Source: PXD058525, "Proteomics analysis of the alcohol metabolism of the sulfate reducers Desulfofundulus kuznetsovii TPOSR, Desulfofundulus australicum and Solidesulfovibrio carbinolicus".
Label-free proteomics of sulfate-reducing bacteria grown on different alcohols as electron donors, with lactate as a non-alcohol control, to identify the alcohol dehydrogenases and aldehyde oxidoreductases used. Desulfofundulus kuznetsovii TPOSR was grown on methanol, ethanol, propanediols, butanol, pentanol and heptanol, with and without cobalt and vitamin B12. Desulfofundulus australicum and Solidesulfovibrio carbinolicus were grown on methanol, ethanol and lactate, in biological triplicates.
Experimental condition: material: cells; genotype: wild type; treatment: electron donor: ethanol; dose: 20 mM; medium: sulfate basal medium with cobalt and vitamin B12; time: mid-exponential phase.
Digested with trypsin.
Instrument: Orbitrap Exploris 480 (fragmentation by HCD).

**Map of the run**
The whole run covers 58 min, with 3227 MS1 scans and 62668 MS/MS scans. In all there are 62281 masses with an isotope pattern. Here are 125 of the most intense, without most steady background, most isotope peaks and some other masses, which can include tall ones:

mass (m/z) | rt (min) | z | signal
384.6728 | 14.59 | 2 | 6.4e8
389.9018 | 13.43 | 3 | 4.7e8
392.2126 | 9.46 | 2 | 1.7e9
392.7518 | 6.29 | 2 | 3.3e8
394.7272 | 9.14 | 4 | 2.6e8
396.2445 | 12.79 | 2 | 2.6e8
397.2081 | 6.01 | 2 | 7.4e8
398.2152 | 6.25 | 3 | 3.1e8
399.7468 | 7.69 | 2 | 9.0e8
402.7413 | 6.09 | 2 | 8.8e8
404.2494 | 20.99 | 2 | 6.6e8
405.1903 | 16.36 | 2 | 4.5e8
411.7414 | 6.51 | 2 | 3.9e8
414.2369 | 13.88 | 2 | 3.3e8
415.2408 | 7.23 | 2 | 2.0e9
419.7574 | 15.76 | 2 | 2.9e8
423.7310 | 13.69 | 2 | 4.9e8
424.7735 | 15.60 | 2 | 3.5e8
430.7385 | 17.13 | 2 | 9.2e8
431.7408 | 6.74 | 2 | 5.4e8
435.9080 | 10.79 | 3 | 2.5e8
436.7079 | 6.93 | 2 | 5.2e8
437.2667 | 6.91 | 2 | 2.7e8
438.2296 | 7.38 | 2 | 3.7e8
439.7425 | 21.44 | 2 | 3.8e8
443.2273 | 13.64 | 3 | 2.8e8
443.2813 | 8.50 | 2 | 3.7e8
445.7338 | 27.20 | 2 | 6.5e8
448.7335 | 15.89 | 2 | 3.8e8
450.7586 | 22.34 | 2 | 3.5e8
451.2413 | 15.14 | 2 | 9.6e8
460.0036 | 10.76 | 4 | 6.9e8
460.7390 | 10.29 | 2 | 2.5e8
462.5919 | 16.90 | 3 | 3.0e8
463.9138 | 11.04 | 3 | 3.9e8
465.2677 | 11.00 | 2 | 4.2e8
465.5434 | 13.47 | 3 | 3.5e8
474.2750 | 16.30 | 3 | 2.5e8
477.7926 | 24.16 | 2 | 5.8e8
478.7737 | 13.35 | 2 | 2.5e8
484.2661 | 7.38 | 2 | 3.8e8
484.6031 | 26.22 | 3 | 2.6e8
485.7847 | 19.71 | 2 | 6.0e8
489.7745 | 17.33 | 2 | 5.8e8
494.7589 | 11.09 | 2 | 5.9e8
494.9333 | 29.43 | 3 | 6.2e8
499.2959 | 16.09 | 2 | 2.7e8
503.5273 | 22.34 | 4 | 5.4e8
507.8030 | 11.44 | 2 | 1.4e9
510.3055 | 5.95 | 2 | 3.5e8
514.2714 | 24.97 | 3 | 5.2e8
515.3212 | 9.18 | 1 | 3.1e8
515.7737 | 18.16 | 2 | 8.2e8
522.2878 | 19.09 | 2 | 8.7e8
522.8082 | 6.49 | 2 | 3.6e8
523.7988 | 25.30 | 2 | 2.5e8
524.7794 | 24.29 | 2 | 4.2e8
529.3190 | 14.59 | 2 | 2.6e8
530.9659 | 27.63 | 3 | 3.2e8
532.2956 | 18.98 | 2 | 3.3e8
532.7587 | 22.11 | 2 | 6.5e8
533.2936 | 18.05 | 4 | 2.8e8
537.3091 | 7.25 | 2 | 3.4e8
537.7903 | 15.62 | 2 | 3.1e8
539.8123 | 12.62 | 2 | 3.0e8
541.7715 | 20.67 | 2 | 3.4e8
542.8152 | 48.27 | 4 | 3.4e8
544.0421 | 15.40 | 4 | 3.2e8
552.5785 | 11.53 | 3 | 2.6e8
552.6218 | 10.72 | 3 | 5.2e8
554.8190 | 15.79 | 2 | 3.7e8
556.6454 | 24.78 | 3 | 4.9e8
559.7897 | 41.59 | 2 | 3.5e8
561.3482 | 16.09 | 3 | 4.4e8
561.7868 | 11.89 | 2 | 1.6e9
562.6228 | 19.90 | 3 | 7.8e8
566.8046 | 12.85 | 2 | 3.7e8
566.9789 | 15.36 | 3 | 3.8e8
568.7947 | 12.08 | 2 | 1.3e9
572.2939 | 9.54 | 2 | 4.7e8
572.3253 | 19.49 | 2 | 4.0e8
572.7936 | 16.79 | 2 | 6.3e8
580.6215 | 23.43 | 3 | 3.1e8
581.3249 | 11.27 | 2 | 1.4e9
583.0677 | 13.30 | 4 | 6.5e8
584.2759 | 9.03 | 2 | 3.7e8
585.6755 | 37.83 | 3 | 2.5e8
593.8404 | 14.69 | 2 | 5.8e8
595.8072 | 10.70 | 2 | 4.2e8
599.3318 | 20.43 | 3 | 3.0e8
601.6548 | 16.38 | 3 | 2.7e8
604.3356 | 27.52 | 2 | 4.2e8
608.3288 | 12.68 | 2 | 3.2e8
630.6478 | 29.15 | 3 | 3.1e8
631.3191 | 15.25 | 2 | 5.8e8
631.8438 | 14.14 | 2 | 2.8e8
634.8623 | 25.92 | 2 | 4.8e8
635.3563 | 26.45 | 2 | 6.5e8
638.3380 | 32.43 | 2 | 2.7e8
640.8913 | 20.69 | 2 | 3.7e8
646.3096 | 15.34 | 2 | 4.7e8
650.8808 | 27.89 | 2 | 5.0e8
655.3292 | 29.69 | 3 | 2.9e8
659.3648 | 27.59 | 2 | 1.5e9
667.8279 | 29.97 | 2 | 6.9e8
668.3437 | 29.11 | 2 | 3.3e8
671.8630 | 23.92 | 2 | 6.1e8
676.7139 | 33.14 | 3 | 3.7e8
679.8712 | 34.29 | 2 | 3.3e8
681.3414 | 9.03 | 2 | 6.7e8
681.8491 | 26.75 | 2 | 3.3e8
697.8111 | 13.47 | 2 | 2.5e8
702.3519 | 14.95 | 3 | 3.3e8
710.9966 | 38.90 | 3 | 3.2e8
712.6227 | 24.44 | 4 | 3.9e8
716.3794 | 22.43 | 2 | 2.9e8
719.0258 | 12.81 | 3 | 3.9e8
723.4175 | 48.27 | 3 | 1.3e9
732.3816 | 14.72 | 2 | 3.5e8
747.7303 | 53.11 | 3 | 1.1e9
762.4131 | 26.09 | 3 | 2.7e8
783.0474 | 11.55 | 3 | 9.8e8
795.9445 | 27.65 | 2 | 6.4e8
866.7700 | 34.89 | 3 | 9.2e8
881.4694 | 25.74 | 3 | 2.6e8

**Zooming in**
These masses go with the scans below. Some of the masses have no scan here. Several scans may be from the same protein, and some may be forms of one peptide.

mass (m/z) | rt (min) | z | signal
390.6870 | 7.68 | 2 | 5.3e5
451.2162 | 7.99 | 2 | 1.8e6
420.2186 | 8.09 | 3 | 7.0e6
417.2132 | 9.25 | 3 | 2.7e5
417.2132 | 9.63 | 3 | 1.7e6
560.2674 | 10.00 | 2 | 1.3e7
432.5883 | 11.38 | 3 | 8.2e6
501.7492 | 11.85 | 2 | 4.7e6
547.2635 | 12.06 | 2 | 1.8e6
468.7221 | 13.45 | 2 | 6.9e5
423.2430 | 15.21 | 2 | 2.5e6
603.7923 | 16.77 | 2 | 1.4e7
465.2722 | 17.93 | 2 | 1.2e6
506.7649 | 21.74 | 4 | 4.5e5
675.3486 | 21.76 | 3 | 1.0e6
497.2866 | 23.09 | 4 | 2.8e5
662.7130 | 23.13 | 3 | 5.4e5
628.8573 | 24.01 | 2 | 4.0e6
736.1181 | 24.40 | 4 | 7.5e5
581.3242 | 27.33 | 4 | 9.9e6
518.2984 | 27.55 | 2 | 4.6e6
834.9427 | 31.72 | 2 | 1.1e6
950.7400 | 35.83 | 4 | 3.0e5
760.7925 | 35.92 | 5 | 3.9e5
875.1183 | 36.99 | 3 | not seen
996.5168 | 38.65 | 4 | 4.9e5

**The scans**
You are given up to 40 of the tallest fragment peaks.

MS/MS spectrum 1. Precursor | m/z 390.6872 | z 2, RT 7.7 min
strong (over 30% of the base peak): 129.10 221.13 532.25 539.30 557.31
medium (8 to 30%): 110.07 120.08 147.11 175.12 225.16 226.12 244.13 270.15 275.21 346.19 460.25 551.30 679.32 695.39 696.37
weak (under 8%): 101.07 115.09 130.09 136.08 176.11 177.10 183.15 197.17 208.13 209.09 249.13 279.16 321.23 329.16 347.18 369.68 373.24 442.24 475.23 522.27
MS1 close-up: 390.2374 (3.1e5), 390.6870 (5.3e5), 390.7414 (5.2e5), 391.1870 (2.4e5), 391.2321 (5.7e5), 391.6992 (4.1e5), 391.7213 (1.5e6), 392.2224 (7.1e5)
Proposed peptides: {"TFGENGR": "99%"}
Protein: Glycoside hydrolase (C3Y92_03760, A0A4P6HIN9, Solidesulfovibrio carbinolicus)
Peak assignments: 120.08 = imm. F; 175.12 = y(1); 221.13 = a(2); 249.13 = b(2); 329.16 = y(3)-NH3; 346.19 = y(3); 475.23 = y(4); 532.25 = y(5); 679.32 = y(6)

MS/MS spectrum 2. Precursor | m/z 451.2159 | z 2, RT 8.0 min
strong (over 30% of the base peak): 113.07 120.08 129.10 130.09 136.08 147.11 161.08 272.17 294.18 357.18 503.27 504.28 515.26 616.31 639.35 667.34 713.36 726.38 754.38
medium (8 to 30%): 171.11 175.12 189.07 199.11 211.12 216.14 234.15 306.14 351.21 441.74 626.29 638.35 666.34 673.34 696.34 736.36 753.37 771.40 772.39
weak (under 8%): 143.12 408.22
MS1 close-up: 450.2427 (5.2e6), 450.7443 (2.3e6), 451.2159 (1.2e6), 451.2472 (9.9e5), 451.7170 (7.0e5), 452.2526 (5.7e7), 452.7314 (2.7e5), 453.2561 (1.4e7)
Proposed peptides: {"GMPTNEPR": "99%"}
Protein: Glycoside hydrolase (C3Y92_03760, A0A4P6HIN9, Solidesulfovibrio carbinolicus)
Peak assignments: 161.08 = a(2); 175.12 = y(1); 189.07 = b(2); 272.17 = y(2); 357.18 = y(6)++; 515.26 = y(4); 616.31 = y(5); 713.36 = y(6)

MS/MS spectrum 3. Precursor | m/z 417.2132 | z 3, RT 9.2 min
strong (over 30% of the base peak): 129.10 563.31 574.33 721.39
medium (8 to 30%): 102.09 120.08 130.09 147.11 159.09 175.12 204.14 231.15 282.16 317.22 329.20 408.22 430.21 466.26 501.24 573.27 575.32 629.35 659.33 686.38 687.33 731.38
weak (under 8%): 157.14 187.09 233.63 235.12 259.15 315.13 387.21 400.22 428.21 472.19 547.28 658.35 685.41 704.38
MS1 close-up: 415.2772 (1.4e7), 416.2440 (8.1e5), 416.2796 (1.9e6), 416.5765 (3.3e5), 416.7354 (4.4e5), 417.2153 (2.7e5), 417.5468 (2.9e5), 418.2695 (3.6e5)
Proposed peptides: {"RASDAWPHGPR": "99%"}
Protein: Dihydroorotase (pyrC, A0A4P6HJ11, Solidesulfovibrio carbinolicus)
Peak assignments: 159.09 = imm. W; 175.12 = y(1); 233.63 = y(4)++; 282.16 = y(5)++; 329.20 = y(3); 430.21 = b(4); 466.26 = y(4); 501.24 = b(5); 563.31 = y(5); 659.33 = a(6); 687.33 = b(6)

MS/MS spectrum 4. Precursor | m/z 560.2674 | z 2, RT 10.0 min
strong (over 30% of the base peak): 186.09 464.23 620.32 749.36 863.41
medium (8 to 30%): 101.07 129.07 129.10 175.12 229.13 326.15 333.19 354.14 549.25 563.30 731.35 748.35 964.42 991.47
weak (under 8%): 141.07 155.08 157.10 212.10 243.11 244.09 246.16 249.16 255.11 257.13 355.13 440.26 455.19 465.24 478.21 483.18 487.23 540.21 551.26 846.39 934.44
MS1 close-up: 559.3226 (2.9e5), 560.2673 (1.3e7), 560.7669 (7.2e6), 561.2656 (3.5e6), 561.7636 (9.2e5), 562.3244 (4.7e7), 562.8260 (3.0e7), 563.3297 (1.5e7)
Proposed peptides: {"GAGANEGVMSAR": "99%"}
Protein: Dihydroorotase (pyrC, A0A4P6HJ11, Solidesulfovibrio carbinolicus)
Peak assignments: 101.07 = a(2); 129.07 = b(2); 175.12 = y(1); 186.09 = b(3); 229.13 = y(2)-NH3; 243.11 = int(GAN); 244.09 = int(NE); 246.16 = y(2); 257.13 = b(4); 333.19 = y(3); 354.14 = b(5)-NH3; 464.23 = y(4); 483.18 = b(6)-NH3; 487.23 = y(10)-H2O++; 540.21 = b(7)-NH3; 551.26 = parent-H2O++; 563.30 = y(5); 620.32 = y(6); 749.36 = y(7); 846.39 = y(8)-NH3; 863.41 = y(8); 934.44 = y(9); 991.47 = y(10)
Likely interfering peptide: GVSEQAAGMDR/2 at m/z 560.76, with 157.10 = b(2); 478.21 = y(4); 549.25 = y(5); 748.35 = y(7); 964.42 = y(9)

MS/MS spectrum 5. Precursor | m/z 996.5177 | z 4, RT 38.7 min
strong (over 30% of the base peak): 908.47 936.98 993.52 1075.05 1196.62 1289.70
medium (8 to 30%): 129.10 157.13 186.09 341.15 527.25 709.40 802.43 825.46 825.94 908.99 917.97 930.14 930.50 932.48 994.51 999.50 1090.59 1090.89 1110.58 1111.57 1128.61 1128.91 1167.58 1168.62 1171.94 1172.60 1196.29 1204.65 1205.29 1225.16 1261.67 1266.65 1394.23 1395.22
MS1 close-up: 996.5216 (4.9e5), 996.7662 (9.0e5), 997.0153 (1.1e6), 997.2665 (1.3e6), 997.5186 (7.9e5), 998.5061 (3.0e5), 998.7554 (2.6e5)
Proposed peptides: {"GQGEVEDLRVLPQDLNAYLGPDADKPLFSQEQTALR": "90%"}
Protein: Glycoside hydrolase (C3Y92_03760, A0A4P6HIN9, Solidesulfovibrio carbinolicus)
Peak assignments: 186.09 = b(2); 341.15 = int(PQD); 527.25 = int(PDADK); 709.40 = y(12)++; 802.43 = y(14)++; 908.47 = y(16)++; 917.97 = b(17)++; 932.48 = y(8); 936.98 = y(17)++; 993.52 = y(18)++; 999.50 = b(18)++; 1075.05 = y(19)++; 1110.58 = y(20)++; 1128.61 = y(30)+++; 1167.58 = y(21)++; 1196.62 = b(11); 1204.65 = y(32)+++; 1266.65 = y(34)+++; 1289.70 = y(11); 1394.23 = y(25)++

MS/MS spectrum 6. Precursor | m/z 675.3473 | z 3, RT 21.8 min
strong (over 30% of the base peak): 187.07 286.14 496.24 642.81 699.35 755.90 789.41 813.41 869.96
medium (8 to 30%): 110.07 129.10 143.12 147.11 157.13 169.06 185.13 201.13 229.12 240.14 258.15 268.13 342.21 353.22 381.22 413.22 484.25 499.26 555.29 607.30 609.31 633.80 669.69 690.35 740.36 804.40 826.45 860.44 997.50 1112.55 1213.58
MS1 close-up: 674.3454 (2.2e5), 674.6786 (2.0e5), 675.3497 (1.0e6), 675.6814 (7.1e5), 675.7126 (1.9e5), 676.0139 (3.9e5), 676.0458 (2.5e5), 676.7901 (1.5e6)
Proposed peptides: {"EGVIDILATDHAPHAAHEK": "99%"}
Protein: Dihydroorotase (pyrC, A0A4P6HJ11, Solidesulfovibrio carbinolicus)
Peak assignments: 110.07 = imm. H; 129.10 = y(1)-H2O; 147.11 = y(1); 157.13 = int(LA-CO); 169.06 = b(2)-H2O; 185.13 = int(LA); 187.07 = b(2); 201.13 = int(ID-CO); 229.12 = int(ID); 258.15 = a(3); 268.13 = b(3)-H2O; 286.14 = b(3); 342.21 = int(IDI); 381.22 = b(4)-H2O; 413.22 = y(3); 484.25 = y(4); 496.24 = b(5)-H2O; 499.26 = y(9)++; 555.29 = y(5); 607.30 = y(11)++; 609.31 = b(12)-H2O++; 633.80 = y(12)-H2O++; 642.81 = y(12)++; 690.35 = y(13)-H2O++; 699.35 = y(13)++; 755.90 = y(14)++; 789.41 = y(7); 804.40 = y(15)-H2O++; 813.41 = y(15)++; 860.44 = y(8); 869.96 = y(16)++; 997.50 = y(9); 1213.58 = y(11)

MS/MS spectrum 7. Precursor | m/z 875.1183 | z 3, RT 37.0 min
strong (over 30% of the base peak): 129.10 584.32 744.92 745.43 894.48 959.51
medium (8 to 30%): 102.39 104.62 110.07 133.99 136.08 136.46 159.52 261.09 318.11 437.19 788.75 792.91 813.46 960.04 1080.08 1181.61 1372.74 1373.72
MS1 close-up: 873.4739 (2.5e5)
Proposed peptides: {"MEGFLQEWTKPWYLTKPSPQR as its M+1 isotope": "90%"}
Protein: Glycoside hydrolase (C3Y92_03760, A0A4P6HIN9, Solidesulfovibrio carbinolicus)
Peak assignments: 136.08 = imm. Y; 261.09 = b(2); 318.11 = b(3); 584.32 = y(5); 813.46 = y(7); 894.48 = y(14)++; 1181.61 = y(19)++; 1372.74 = y(11)

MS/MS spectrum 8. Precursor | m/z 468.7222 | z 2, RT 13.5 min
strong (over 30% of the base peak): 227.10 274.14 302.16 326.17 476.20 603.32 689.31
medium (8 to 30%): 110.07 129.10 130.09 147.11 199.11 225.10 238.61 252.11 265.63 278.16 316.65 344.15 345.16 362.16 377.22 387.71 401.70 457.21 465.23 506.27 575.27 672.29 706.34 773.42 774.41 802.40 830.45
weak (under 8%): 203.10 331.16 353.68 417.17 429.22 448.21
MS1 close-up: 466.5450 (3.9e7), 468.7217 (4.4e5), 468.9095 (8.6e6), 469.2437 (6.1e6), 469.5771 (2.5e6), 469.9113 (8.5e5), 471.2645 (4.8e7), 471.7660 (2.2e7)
Proposed peptides: {"ETPFEDAK": "90%"}
Protein: Dihydroorotase (pyrC, A0A4P6HJ11, Solidesulfovibrio carbinolicus)
Peak assignments: 129.10 = y(1)-H2O; 130.09 = y(1)-NH3; 147.11 = y(1); 203.10 = a(2); 345.16 = y(6)-NH3++; 353.68 = y(6)++; 457.21 = b(4)-H2O; 689.31 = y(6)-NH3; 706.34 = y(6)
Likely interfering peptide: SHHNVGGLPEVMK/3 at m/z 468.91, with 225.10 = b(2); 278.16 = y(2); 362.16 = b(3); 377.22 = y(3); 476.20 = b(4); 506.27 = y(4); 575.27 = b(5); 603.32 = y(5); 773.42 = y(7); 802.40 = b(8); 830.45 = y(8)

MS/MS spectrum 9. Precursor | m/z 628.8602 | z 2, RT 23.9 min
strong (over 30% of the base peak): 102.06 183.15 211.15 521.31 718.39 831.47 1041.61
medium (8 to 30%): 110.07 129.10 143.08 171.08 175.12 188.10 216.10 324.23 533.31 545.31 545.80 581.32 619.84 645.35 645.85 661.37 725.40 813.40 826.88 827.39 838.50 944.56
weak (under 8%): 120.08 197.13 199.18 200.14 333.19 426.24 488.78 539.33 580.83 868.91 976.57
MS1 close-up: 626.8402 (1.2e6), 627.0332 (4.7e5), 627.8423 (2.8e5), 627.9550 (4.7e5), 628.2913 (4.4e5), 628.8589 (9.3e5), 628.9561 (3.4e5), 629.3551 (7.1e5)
Proposed peptides: {"NTPLLGQSLTGR": "90%"}
Protein: Dihydroorotase (pyrC, A0A4P6HJ11, Solidesulfovibrio carbinolicus)
Peak assignments: 175.12 = y(1); 183.15 = int(PL-CO); 188.10 = a(2); 211.15 = int(PL); 216.10 = b(2); 324.23 = int(PLL); 333.19 = y(3); 426.24 = b(4); 521.31 = y(10)++; 533.31 = y(5); 619.84 = parent-H2O++; 661.37 = y(6); 718.39 = y(7); 831.47 = y(8); 944.56 = y(9); 1041.61 = y(10)

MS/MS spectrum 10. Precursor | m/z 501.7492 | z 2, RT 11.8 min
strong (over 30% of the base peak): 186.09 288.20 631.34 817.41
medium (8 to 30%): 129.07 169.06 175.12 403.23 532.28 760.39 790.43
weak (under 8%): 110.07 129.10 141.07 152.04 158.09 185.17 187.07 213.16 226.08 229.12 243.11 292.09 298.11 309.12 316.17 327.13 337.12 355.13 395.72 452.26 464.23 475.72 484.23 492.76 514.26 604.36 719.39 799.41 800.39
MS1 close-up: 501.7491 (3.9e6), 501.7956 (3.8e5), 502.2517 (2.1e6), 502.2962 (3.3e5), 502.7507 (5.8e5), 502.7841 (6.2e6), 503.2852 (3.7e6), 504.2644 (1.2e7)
Proposed peptides: {"GQGEVEDLR": "99%"}
Protein: Glycoside hydrolase (C3Y92_03760, A0A4P6HIN9, Solidesulfovibrio carbinolicus)
Peak assignments: 158.09 = a(2); 169.06 = b(2)-NH3; 175.12 = y(1); 186.09 = b(2); 187.07 = int(GE); 226.08 = b(3)-NH3; 229.12 = int(EV); 243.11 = b(3); 288.20 = y(2); 316.17 = y(5)++; 355.13 = b(4)-NH3; 403.23 = y(3); 464.23 = y(8)-H2O++; 514.26 = y(4)-H2O; 532.28 = y(4); 631.34 = y(5); 760.39 = y(6); 800.39 = y(7)-NH3; 817.41 = y(7)

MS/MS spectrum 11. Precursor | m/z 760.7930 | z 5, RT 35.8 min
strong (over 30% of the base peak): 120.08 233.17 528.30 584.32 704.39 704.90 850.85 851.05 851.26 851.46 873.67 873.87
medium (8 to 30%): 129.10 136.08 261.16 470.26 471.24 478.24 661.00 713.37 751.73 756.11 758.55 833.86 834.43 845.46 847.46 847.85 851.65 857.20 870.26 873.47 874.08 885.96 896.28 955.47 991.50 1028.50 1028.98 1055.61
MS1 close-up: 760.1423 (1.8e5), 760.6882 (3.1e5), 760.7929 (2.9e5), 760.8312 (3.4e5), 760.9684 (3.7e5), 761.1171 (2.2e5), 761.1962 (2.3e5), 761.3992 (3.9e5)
Proposed peptides: {"FLDPSKPGEGYPFDYLQHTSLPPGTPLYVIHASR": "60%"}
Protein: Glycoside hydrolase (C3Y92_03760, A0A4P6HIN9, Solidesulfovibrio carbinolicus), if the peptide is right
Peak assignments: 120.08 = imm. F; 136.08 = imm. Y; 233.17 = a(2); 261.16 = b(2); 470.26 = y(4); 528.30 = y(9)++; 704.39 = y(13)++; 845.46 = y(7); 1028.50 = b(10); 1055.61 = y(9)

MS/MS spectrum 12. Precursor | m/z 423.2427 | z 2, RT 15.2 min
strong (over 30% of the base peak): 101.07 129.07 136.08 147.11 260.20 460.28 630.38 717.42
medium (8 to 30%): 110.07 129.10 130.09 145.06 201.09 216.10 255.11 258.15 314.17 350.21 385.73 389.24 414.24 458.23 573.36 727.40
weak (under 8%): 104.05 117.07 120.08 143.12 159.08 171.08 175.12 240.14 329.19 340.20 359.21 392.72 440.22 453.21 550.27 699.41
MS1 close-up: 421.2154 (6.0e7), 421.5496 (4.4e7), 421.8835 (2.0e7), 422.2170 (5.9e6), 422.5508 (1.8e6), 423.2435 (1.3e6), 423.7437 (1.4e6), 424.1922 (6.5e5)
Proposed peptides: {"GASGLAELK": "99%"}
Protein: Glycoside hydrolase (C3Y92_03760, A0A4P6HIN9, Solidesulfovibrio carbinolicus)
Peak assignments: 101.07 = a(2); 117.07 = int(SG-CO); 129.07 = b(2); 129.10 = y(1)-H2O; 130.09 = y(1)-NH3; 145.06 = int(SG); 147.11 = y(1); 159.08 = int(AS); 201.09 = int(AE); 216.10 = b(3); 240.14 = int(SGL-H2O); 255.11 = b(4)-H2O; 258.15 = int(SGL); 260.20 = y(2); 314.17 = int(LAE); 329.19 = int(ASGL); 350.21 = y(7)-H2O++; 359.21 = y(7)++; 385.73 = y(8)-H2O++; 389.24 = y(3); 414.24 = parent-H2O++; 460.28 = y(4); 573.36 = y(5); 630.38 = y(6); 699.41 = y(7)-H2O; 717.42 = y(7)

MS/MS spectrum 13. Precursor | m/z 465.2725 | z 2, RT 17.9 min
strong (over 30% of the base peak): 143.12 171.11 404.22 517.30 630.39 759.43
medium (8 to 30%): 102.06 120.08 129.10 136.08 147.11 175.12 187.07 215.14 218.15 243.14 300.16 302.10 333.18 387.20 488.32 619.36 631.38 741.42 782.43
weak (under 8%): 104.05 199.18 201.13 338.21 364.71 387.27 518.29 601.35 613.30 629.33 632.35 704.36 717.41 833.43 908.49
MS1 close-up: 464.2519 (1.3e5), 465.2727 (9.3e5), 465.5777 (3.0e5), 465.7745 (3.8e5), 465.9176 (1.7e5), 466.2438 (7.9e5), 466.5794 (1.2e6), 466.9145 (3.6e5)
Proposed peptides: {"AVELIADAK": "99%"}
Protein: Dihydroorotase (pyrC, A0A4P6HJ11, Solidesulfovibrio carbinolicus)
Peak assignments: 102.06 = imm. E; 129.10 = y(1)-H2O; 143.12 = a(2); 147.11 = y(1); 171.11 = b(2); 187.07 = int(AD); 201.13 = y(2)-NH3; 215.14 = int(EL-CO); 218.15 = y(2); 243.14 = int(EL); 300.16 = b(3); 333.18 = y(3); 404.22 = y(4); 517.30 = y(5); 630.39 = y(6); 741.42 = y(7)-H2O; 759.43 = y(7)

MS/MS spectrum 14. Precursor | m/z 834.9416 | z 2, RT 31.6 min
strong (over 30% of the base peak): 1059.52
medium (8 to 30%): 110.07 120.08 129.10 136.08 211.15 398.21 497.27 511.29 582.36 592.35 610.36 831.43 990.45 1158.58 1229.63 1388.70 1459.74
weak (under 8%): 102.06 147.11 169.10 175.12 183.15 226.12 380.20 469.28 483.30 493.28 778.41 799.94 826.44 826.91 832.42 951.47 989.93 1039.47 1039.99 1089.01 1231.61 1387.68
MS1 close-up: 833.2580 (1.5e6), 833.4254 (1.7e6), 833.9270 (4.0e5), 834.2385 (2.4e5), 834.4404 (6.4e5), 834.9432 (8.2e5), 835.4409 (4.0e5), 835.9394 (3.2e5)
Proposed peptides: {"LPAGTAVPMPMVMTPR": "99%"}
Protein: Glycoside hydrolase (C3Y92_03760, A0A4P6HIN9, Solidesulfovibrio carbinolicus)
Peak assignments: 169.10 = int(PA); 175.12 = y(1); 183.15 = a(2); 211.15 = b(2); 226.12 = int(PAG); 398.21 = int(PAGTA); 483.30 = a(6); 493.28 = b(6)-H2O; 497.27 = int(PAGTAV); 511.29 = b(6); 582.36 = a(7); 592.35 = b(7)-H2O; 610.36 = b(7); 778.41 = y(15)++; 826.44 = parent-NH3++; 831.43 = y(7); 1059.52 = y(9); 1158.58 = y(10); 1229.63 = y(11); 1387.68 = y(13); 1388.70 = y(13) isotope

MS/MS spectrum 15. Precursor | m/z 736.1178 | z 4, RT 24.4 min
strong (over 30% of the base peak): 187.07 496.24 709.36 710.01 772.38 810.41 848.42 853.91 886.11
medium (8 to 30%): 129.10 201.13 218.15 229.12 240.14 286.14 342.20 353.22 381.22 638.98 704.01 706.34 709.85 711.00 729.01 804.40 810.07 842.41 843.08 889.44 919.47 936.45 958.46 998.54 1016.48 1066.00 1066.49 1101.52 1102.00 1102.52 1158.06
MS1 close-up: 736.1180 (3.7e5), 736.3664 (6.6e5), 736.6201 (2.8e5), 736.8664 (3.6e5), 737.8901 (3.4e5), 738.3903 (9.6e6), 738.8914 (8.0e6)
Compared with scan 6, this peptide measures about 917.42 Da heavier. Recurring here: that scan's b(2) and b(3). Shifted by that mass, divided by the ion's charge: that scan's y(11)++ to 1066.00 (y(19)++ here), y(12)++ to 1101.52 (y(20)++ here), y(13)++ to 1158.06 (y(21)++ here).
Proposed peptides: {"EGVIDILATDHAPHAAHEKETPFEDAK": "99%"}
Protein: Dihydroorotase (pyrC, A0A4P6HJ11, Solidesulfovibrio carbinolicus)
Peak assignments: 129.10 = y(1)-H2O; 187.07 = b(2); 201.13 = y(2)-NH3; 218.15 = y(2); 229.12 = int(ID); 286.14 = b(3); 342.20 = int(IDI); 381.22 = b(4)-H2O; 496.24 = b(5)-H2O; 638.98 = y(17)+++; 706.34 = y(6); 711.00 = y(19)+++; 772.38 = y(21)+++; 810.07 = y(22)+++; 810.41 = y(22)+++ isotope; 848.42 = y(23)+++; 853.91 = y(15)++; 886.11 = y(24)+++; 889.44 = y(16)++; 1066.00 = y(19)++; 1101.52 = y(20)++; 1158.06 = y(21)++

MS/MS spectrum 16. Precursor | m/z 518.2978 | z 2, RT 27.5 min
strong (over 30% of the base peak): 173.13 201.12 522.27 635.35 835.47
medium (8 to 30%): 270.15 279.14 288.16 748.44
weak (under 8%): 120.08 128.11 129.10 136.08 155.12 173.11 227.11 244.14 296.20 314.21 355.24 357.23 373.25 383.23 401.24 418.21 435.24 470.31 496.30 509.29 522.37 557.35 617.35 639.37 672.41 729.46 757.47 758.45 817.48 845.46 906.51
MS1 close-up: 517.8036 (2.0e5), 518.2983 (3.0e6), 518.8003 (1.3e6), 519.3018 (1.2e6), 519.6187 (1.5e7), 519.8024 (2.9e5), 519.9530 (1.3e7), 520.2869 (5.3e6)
Proposed peptides: {"SLSILSRPY": "99%"}
Protein: Glycoside hydrolase (C3Y92_03760, A0A4P6HIN9, Solidesulfovibrio carbinolicus)
Peak assignments: 136.08 = imm. Y; 173.13 = a(2); 201.12 = b(2); 244.14 = int(SR); 270.15 = b(3)-H2O; 279.14 = y(2); 288.16 = b(3); 296.20 = int(LSI-H2O); 314.21 = int(LSI); 357.23 = int(LSR); 373.25 = a(4); 383.23 = b(4)-H2O; 401.24 = b(4); 418.21 = y(3)-NH3; 435.24 = y(3); 470.31 = int(ILSR); 509.29 = parent-H2O++; 522.27 = y(4); 617.35 = y(5)-H2O; 635.35 = y(5); 729.46 = a(7); 748.44 = y(6); 757.47 = b(7); 835.47 = y(7)

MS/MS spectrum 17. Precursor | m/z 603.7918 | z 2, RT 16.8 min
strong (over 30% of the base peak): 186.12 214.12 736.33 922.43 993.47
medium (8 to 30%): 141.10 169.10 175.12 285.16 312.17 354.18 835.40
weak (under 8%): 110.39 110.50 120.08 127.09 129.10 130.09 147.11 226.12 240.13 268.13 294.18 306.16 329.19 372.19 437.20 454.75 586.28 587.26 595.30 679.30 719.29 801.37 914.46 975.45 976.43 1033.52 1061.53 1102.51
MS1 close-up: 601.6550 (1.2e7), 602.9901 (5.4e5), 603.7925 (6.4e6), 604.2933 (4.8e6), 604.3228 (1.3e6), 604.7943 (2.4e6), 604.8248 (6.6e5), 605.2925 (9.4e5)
Proposed peptides: {"NVASVGNQMMR": "99%"}
Protein: Glycoside hydrolase (C3Y92_03760, A0A4P6HIN9, Solidesulfovibrio carbinolicus)
Peak assignments: 175.12 = y(1); 186.12 = a(2); 214.12 = b(2); 268.13 = b(3)-NH3; 285.16 = b(3); 306.16 = y(2); 354.18 = b(4)-H2O; 372.19 = b(4); 437.20 = y(3); 679.30 = y(5); 719.29 = y(6)-NH3; 736.33 = y(6); 835.40 = y(7); 922.43 = y(8); 975.45 = y(9)-H2O; 976.43 = y(9)-NH3; 993.47 = y(9)

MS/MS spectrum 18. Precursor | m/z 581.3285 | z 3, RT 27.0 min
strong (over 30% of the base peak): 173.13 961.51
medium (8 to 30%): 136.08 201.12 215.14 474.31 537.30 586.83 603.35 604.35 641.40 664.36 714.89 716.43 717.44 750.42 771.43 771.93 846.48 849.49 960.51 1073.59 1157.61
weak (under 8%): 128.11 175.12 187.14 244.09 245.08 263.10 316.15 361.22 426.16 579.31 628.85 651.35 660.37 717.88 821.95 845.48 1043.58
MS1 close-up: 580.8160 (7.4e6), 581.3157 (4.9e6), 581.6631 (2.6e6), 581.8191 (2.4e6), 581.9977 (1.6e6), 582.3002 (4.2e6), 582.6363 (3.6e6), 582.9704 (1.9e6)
Proposed peptides: {"VTLTAVNGHVVYELAR": "99%"}
Protein: Dihydroorotase (pyrC, A0A4P6HJ11, Solidesulfovibrio carbinolicus)
Peak assignments: 136.08 = imm. Y; 173.13 = a(2); 175.12 = y(1); 187.14 = int(TL-CO); 201.12 = b(2); 215.14 = int(TL); 579.31 = y(10)++; 628.85 = y(11)++; 651.35 = y(5); 664.36 = y(12)++; 714.89 = y(13)++; 750.42 = y(6); 771.43 = y(14)++; 771.93 = y(14)++ isotope; 821.95 = y(15)++; 849.49 = y(7); 1043.58 = y(9); 1157.61 = y(10)
Likely interfering peptide: SIDELELSVR/2 at m/z 580.82, with 316.15 = b(3); 361.22 = y(3); 474.31 = y(4); 603.35 = y(5); 716.43 = y(6); 845.48 = y(7); 960.51 = y(8); 1073.59 = y(9)

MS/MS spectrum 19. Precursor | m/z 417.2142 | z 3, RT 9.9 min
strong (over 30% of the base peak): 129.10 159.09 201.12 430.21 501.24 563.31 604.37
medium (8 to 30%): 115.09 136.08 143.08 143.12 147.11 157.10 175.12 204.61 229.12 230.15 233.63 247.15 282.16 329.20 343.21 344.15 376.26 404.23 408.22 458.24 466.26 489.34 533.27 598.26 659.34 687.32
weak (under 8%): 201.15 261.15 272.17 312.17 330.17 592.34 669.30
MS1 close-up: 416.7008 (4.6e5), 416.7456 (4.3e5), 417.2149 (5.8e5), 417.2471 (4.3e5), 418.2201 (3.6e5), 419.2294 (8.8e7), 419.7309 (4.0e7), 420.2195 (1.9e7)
The same precursor as scan 3. The peaks in common include scan 3's b(5), b(6), y(1), y(3), y(4), y(4)++, y(5) and y(5)++.
Proposed peptides: {"RASDAWPHGPR": "99%"}
Protein: Dihydroorotase (pyrC, A0A4P6HJ11, Solidesulfovibrio carbinolicus)
Peak assignments: 159.09 = imm. W; 175.12 = y(1); 233.63 = y(4)++; 272.17 = y(2); 282.16 = y(5)++; 312.17 = y(3)-NH3; 329.20 = y(3); 430.21 = b(4); 466.26 = y(4); 501.24 = b(5); 563.31 = y(5); 687.32 = b(6)

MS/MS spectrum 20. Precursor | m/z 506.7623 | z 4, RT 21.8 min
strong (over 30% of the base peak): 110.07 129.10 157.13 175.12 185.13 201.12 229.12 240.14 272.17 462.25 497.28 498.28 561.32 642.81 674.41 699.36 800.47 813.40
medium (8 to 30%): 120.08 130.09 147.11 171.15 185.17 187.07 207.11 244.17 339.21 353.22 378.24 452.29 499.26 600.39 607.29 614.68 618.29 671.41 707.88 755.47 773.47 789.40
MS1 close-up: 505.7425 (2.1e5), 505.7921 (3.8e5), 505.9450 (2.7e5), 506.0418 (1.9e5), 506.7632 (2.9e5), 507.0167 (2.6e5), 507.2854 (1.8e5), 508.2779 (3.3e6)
The same neutral mass as scan 6, at another charge and at about the same time. Recurring here: scan 6's b(2), y(1), y(7), y(9)++, y(11)++, y(12)++, y(13)++ and y(15)++.
Proposed peptides: {"EGVIDILATDHAPHAAHEK": "99%"}
Protein: Dihydroorotase (pyrC, A0A4P6HJ11, Solidesulfovibrio carbinolicus)
Peak assignments: 110.07 = imm. H; 129.10 = y(1)-H2O; 130.09 = y(1)-NH3; 147.11 = y(1); 187.07 = b(2); 207.11 = y(3)++; 499.26 = y(9)++; 607.29 = y(11)++; 642.81 = y(12)++; 699.36 = y(13)++; 789.40 = y(7); 813.40 = y(15)++

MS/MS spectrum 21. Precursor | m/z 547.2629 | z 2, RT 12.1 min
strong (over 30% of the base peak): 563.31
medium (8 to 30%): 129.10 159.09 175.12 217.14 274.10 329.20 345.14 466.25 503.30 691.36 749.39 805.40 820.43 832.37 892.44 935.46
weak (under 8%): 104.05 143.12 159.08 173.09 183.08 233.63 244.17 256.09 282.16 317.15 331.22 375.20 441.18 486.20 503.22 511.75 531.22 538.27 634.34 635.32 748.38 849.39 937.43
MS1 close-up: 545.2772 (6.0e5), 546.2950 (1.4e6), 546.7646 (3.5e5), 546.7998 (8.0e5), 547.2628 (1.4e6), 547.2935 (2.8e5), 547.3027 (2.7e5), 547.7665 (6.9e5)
Against scan 3, this peptide measures about 156.11 Da lighter. Recurring here: that scan's y(1), y(3), y(4), y(5) and y(5)++. Moved by the same mass: that scan's b(4) to 274.10 (b(3) here), b(5) to 345.14 (b(4) here), b(6) to 531.22 (b(5) here).
Proposed peptides: {"ASDAWPHGPR": "90%"}
Protein: Dihydroorotase (pyrC, A0A4P6HJ11, Solidesulfovibrio carbinolicus)
Peak assignments: 159.08 = b(2); 159.09 = imm. W; 175.12 = y(1); 256.09 = b(3)-H2O; 274.10 = b(3); 282.16 = y(5)++; 317.15 = a(4); 329.20 = y(3); 345.14 = b(4); 375.20 = y(6)++; 466.25 = y(4); 511.75 = y(9)++; 531.22 = b(5); 563.31 = y(5); 749.39 = y(6); 820.43 = y(7); 935.46 = y(8)

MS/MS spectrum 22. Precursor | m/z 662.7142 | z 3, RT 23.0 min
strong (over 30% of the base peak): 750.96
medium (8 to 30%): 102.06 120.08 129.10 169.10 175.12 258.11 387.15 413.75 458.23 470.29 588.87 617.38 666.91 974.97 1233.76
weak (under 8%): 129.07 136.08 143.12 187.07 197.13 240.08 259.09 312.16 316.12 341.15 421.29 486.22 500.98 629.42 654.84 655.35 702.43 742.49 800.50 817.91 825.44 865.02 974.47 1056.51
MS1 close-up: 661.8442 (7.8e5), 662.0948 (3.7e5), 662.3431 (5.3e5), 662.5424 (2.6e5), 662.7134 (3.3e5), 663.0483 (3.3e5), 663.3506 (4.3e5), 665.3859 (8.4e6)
Proposed peptides: {"AGEEVPAVGPSHILLNKVR": "99%"}
Protein: Glycoside hydrolase (C3Y92_03760, A0A4P6HIN9, Solidesulfovibrio carbinolicus)
Peak assignments: 102.06 = imm. E; 129.07 = b(2); 169.10 = int(PA); 175.12 = y(1); 187.07 = int(GE); 197.13 = int(VP); 258.11 = b(3); 259.09 = int(EE); 316.12 = int(GEE); 387.15 = b(4); 458.23 = a(5); 486.22 = b(5); 588.87 = y(10)++; 617.38 = y(11)++; 629.42 = y(5); 666.91 = y(12)++; 702.43 = y(13)++; 742.49 = y(6); 750.96 = y(14)++; 800.50 = y(15)++; 865.02 = y(16)++; 1233.76 = y(11)

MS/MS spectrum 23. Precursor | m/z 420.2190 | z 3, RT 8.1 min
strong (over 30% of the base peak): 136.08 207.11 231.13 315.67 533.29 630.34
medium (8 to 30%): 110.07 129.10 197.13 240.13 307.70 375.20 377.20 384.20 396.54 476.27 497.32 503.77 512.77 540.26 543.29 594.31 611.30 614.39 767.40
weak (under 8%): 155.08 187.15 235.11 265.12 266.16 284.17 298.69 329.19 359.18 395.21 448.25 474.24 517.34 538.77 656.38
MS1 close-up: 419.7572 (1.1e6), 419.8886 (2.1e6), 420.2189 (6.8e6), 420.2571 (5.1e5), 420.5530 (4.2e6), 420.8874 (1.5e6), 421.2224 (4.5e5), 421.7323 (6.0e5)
Proposed peptides: {"AYEKHPGFGPR": "99%"}
Protein: Glycoside hydrolase (C3Y92_03760, A0A4P6HIN9, Solidesulfovibrio carbinolicus)
Peak assignments: 110.07 = imm. H; 136.08 = imm. Y; 155.08 = int(PG); 207.11 = a(2); 235.11 = b(2); 266.16 = int(KH); 315.67 = y(6)++; 329.19 = y(3); 377.20 = int(EKH-H2O); 384.20 = y(7)++; 395.21 = int(EKH); 396.54 = y(10)+++; 448.25 = y(8)++; 474.24 = b(4)-H2O; 476.27 = y(4); 503.77 = y(9)-H2O++; 512.77 = y(9)++; 533.29 = y(5); 594.31 = y(10)++; 611.30 = b(5)-H2O; 630.34 = y(6); 767.40 = y(7)

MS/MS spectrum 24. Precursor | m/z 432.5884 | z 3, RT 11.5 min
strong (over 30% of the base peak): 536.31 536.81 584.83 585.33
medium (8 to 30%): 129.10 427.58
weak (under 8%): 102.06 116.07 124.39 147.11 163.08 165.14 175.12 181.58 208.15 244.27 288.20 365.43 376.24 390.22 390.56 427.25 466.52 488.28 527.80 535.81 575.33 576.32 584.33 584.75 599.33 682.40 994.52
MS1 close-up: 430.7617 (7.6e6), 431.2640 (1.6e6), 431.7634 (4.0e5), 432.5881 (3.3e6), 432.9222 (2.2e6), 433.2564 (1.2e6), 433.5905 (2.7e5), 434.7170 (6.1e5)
Proposed peptides: {"KKGTAPQPQVNK": "65%", "KPPRELAESLR": "20%"}
Protein: Probable membrane transporter protein (SAMN02745219_00617, A0A1M6CB31, Desulfofundulus thermosubterraneus), if the peptide is right
Peak assignments, taking the likeliest candidate: 129.10 = b(2)++; 147.11 = y(1); 488.28 = y(4); 575.33 = b(11)++; 584.33 = y(11)++; 585.33 = y(5)

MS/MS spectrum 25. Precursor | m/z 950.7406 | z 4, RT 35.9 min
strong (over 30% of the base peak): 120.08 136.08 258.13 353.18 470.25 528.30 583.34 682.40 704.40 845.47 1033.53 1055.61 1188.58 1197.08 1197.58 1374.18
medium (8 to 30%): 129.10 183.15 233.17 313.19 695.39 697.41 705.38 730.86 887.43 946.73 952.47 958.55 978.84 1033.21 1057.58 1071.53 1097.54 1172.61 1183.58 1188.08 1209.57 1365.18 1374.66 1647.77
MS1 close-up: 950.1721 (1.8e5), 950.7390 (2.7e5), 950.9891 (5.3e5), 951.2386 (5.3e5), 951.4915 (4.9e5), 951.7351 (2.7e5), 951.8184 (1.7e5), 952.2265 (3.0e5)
Proposed peptides: {"FLDPSKPGEGYPFDYLQHTSLPPGTPLYVIHASR": "60%"}
Protein: Glycoside hydrolase (C3Y92_03760, A0A4P6HIN9, Solidesulfovibrio carbinolicus), if the peptide is right
Peak assignments: 120.08 = imm. F; 136.08 = imm. Y; 233.17 = a(2); 313.19 = int(PSK); 353.18 = int(PPGT); 470.25 = y(4); 528.30 = y(9)++; 583.34 = y(5); 682.40 = y(6); 695.39 = y(13)-H2O++; 704.40 = y(13)++; 845.47 = y(7); 958.55 = y(8); 1055.61 = y(9); 1188.08 = b(21)-H2O++; 1188.58 = b(21)-NH3++; 1197.08 = b(21)++; 1197.58 = b(21)++ isotope

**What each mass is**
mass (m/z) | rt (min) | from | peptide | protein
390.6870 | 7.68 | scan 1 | TFGENGR | Glycoside hydrolase (A0A4P6HIN9)
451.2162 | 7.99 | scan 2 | GMPTNEPR | Glycoside hydrolase (A0A4P6HIN9)
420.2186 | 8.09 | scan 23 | AYEKHPGFGPR | Glycoside hydrolase (A0A4P6HIN9)
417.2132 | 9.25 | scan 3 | RASDAWPHGPR | pyrC
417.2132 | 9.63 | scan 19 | RASDAWPHGPR | pyrC
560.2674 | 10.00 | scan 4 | GAGANEGVMSAR | pyrC
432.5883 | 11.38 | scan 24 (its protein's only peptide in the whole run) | KKGTAPQPQVNK (uncertain) | Probable membrane transporter protein (A0A1M6CB31), if the peptide is right (rests on one peptide)
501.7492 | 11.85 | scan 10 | GQGEVEDLR | Glycoside hydrolase (A0A4P6HIN9)
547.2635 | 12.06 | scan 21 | ASDAWPHGPR | pyrC
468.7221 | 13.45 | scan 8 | ETPFEDAK | pyrC
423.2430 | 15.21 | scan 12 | GASGLAELK | Glycoside hydrolase (A0A4P6HIN9)
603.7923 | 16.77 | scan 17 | NVASVGNQMMR | Glycoside hydrolase (A0A4P6HIN9)
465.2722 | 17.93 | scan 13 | AVELIADAK | pyrC
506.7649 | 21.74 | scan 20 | EGVIDILATDHAPHAAHEK | pyrC
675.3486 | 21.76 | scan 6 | EGVIDILATDHAPHAAHEK | pyrC
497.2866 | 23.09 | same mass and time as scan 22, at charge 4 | AGEEVPAVGPSHILLNKVR | Glycoside hydrolase (A0A4P6HIN9)
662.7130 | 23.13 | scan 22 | AGEEVPAVGPSHILLNKVR | Glycoside hydrolase (A0A4P6HIN9)
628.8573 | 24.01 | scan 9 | NTPLLGQSLTGR | pyrC
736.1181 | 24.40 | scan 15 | EGVIDILATDHAPHAAHEKETPFEDAK | pyrC
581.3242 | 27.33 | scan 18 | VTLTAVNGHVVYELAR | pyrC
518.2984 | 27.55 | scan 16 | SLSILSRPY | Glycoside hydrolase (A0A4P6HIN9)
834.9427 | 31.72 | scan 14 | LPAGTAVPMPMVMTPR | Glycoside hydrolase (A0A4P6HIN9)
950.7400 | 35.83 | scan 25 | FLDPSKPGEGYPFDYLQHTSLPPGTPLYVIHASR (uncertain) | Glycoside hydrolase (A0A4P6HIN9), if the peptide is right
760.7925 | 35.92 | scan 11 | FLDPSKPGEGYPFDYLQHTSLPPGTPLYVIHASR (uncertain) | Glycoside hydrolase (A0A4P6HIN9), if the peptide is right
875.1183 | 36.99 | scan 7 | MEGFLQEWTKPWYLTKPSPQR as its M+1 isotope | Glycoside hydrolase (A0A4P6HIN9)
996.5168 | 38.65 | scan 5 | GQGEVEDLRVLPQDLNAYLGPDADKPLFSQEQTALR | Glycoside hydrolase (A0A4P6HIN9)

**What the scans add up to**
- Scans 1, 2, 5, 7, 10, 12, 14, 16, 17, 22 and 23: 11 peptides of Glycoside hydrolase (C3Y92_03760, A0A4P6HIN9, Solidesulfovibrio carbinolicus). These scans cover residues 40-96, 105-115, 153-160, 273-281, 285-311, 407-413 and 429-456 of its 456 residues. Scans 11 and 25 may belong here too.
- Scans 3, 4, 6, 8, 9, 13, 15, 18, 19, 20 and 21: 9 peptides of Dihydroorotase (pyrC, A0A4P6HJ11, Solidesulfovibrio carbinolicus). These scans cover residues 113-123, 191-202, 241-249, 299-325 and 401-428 of its 431 residues.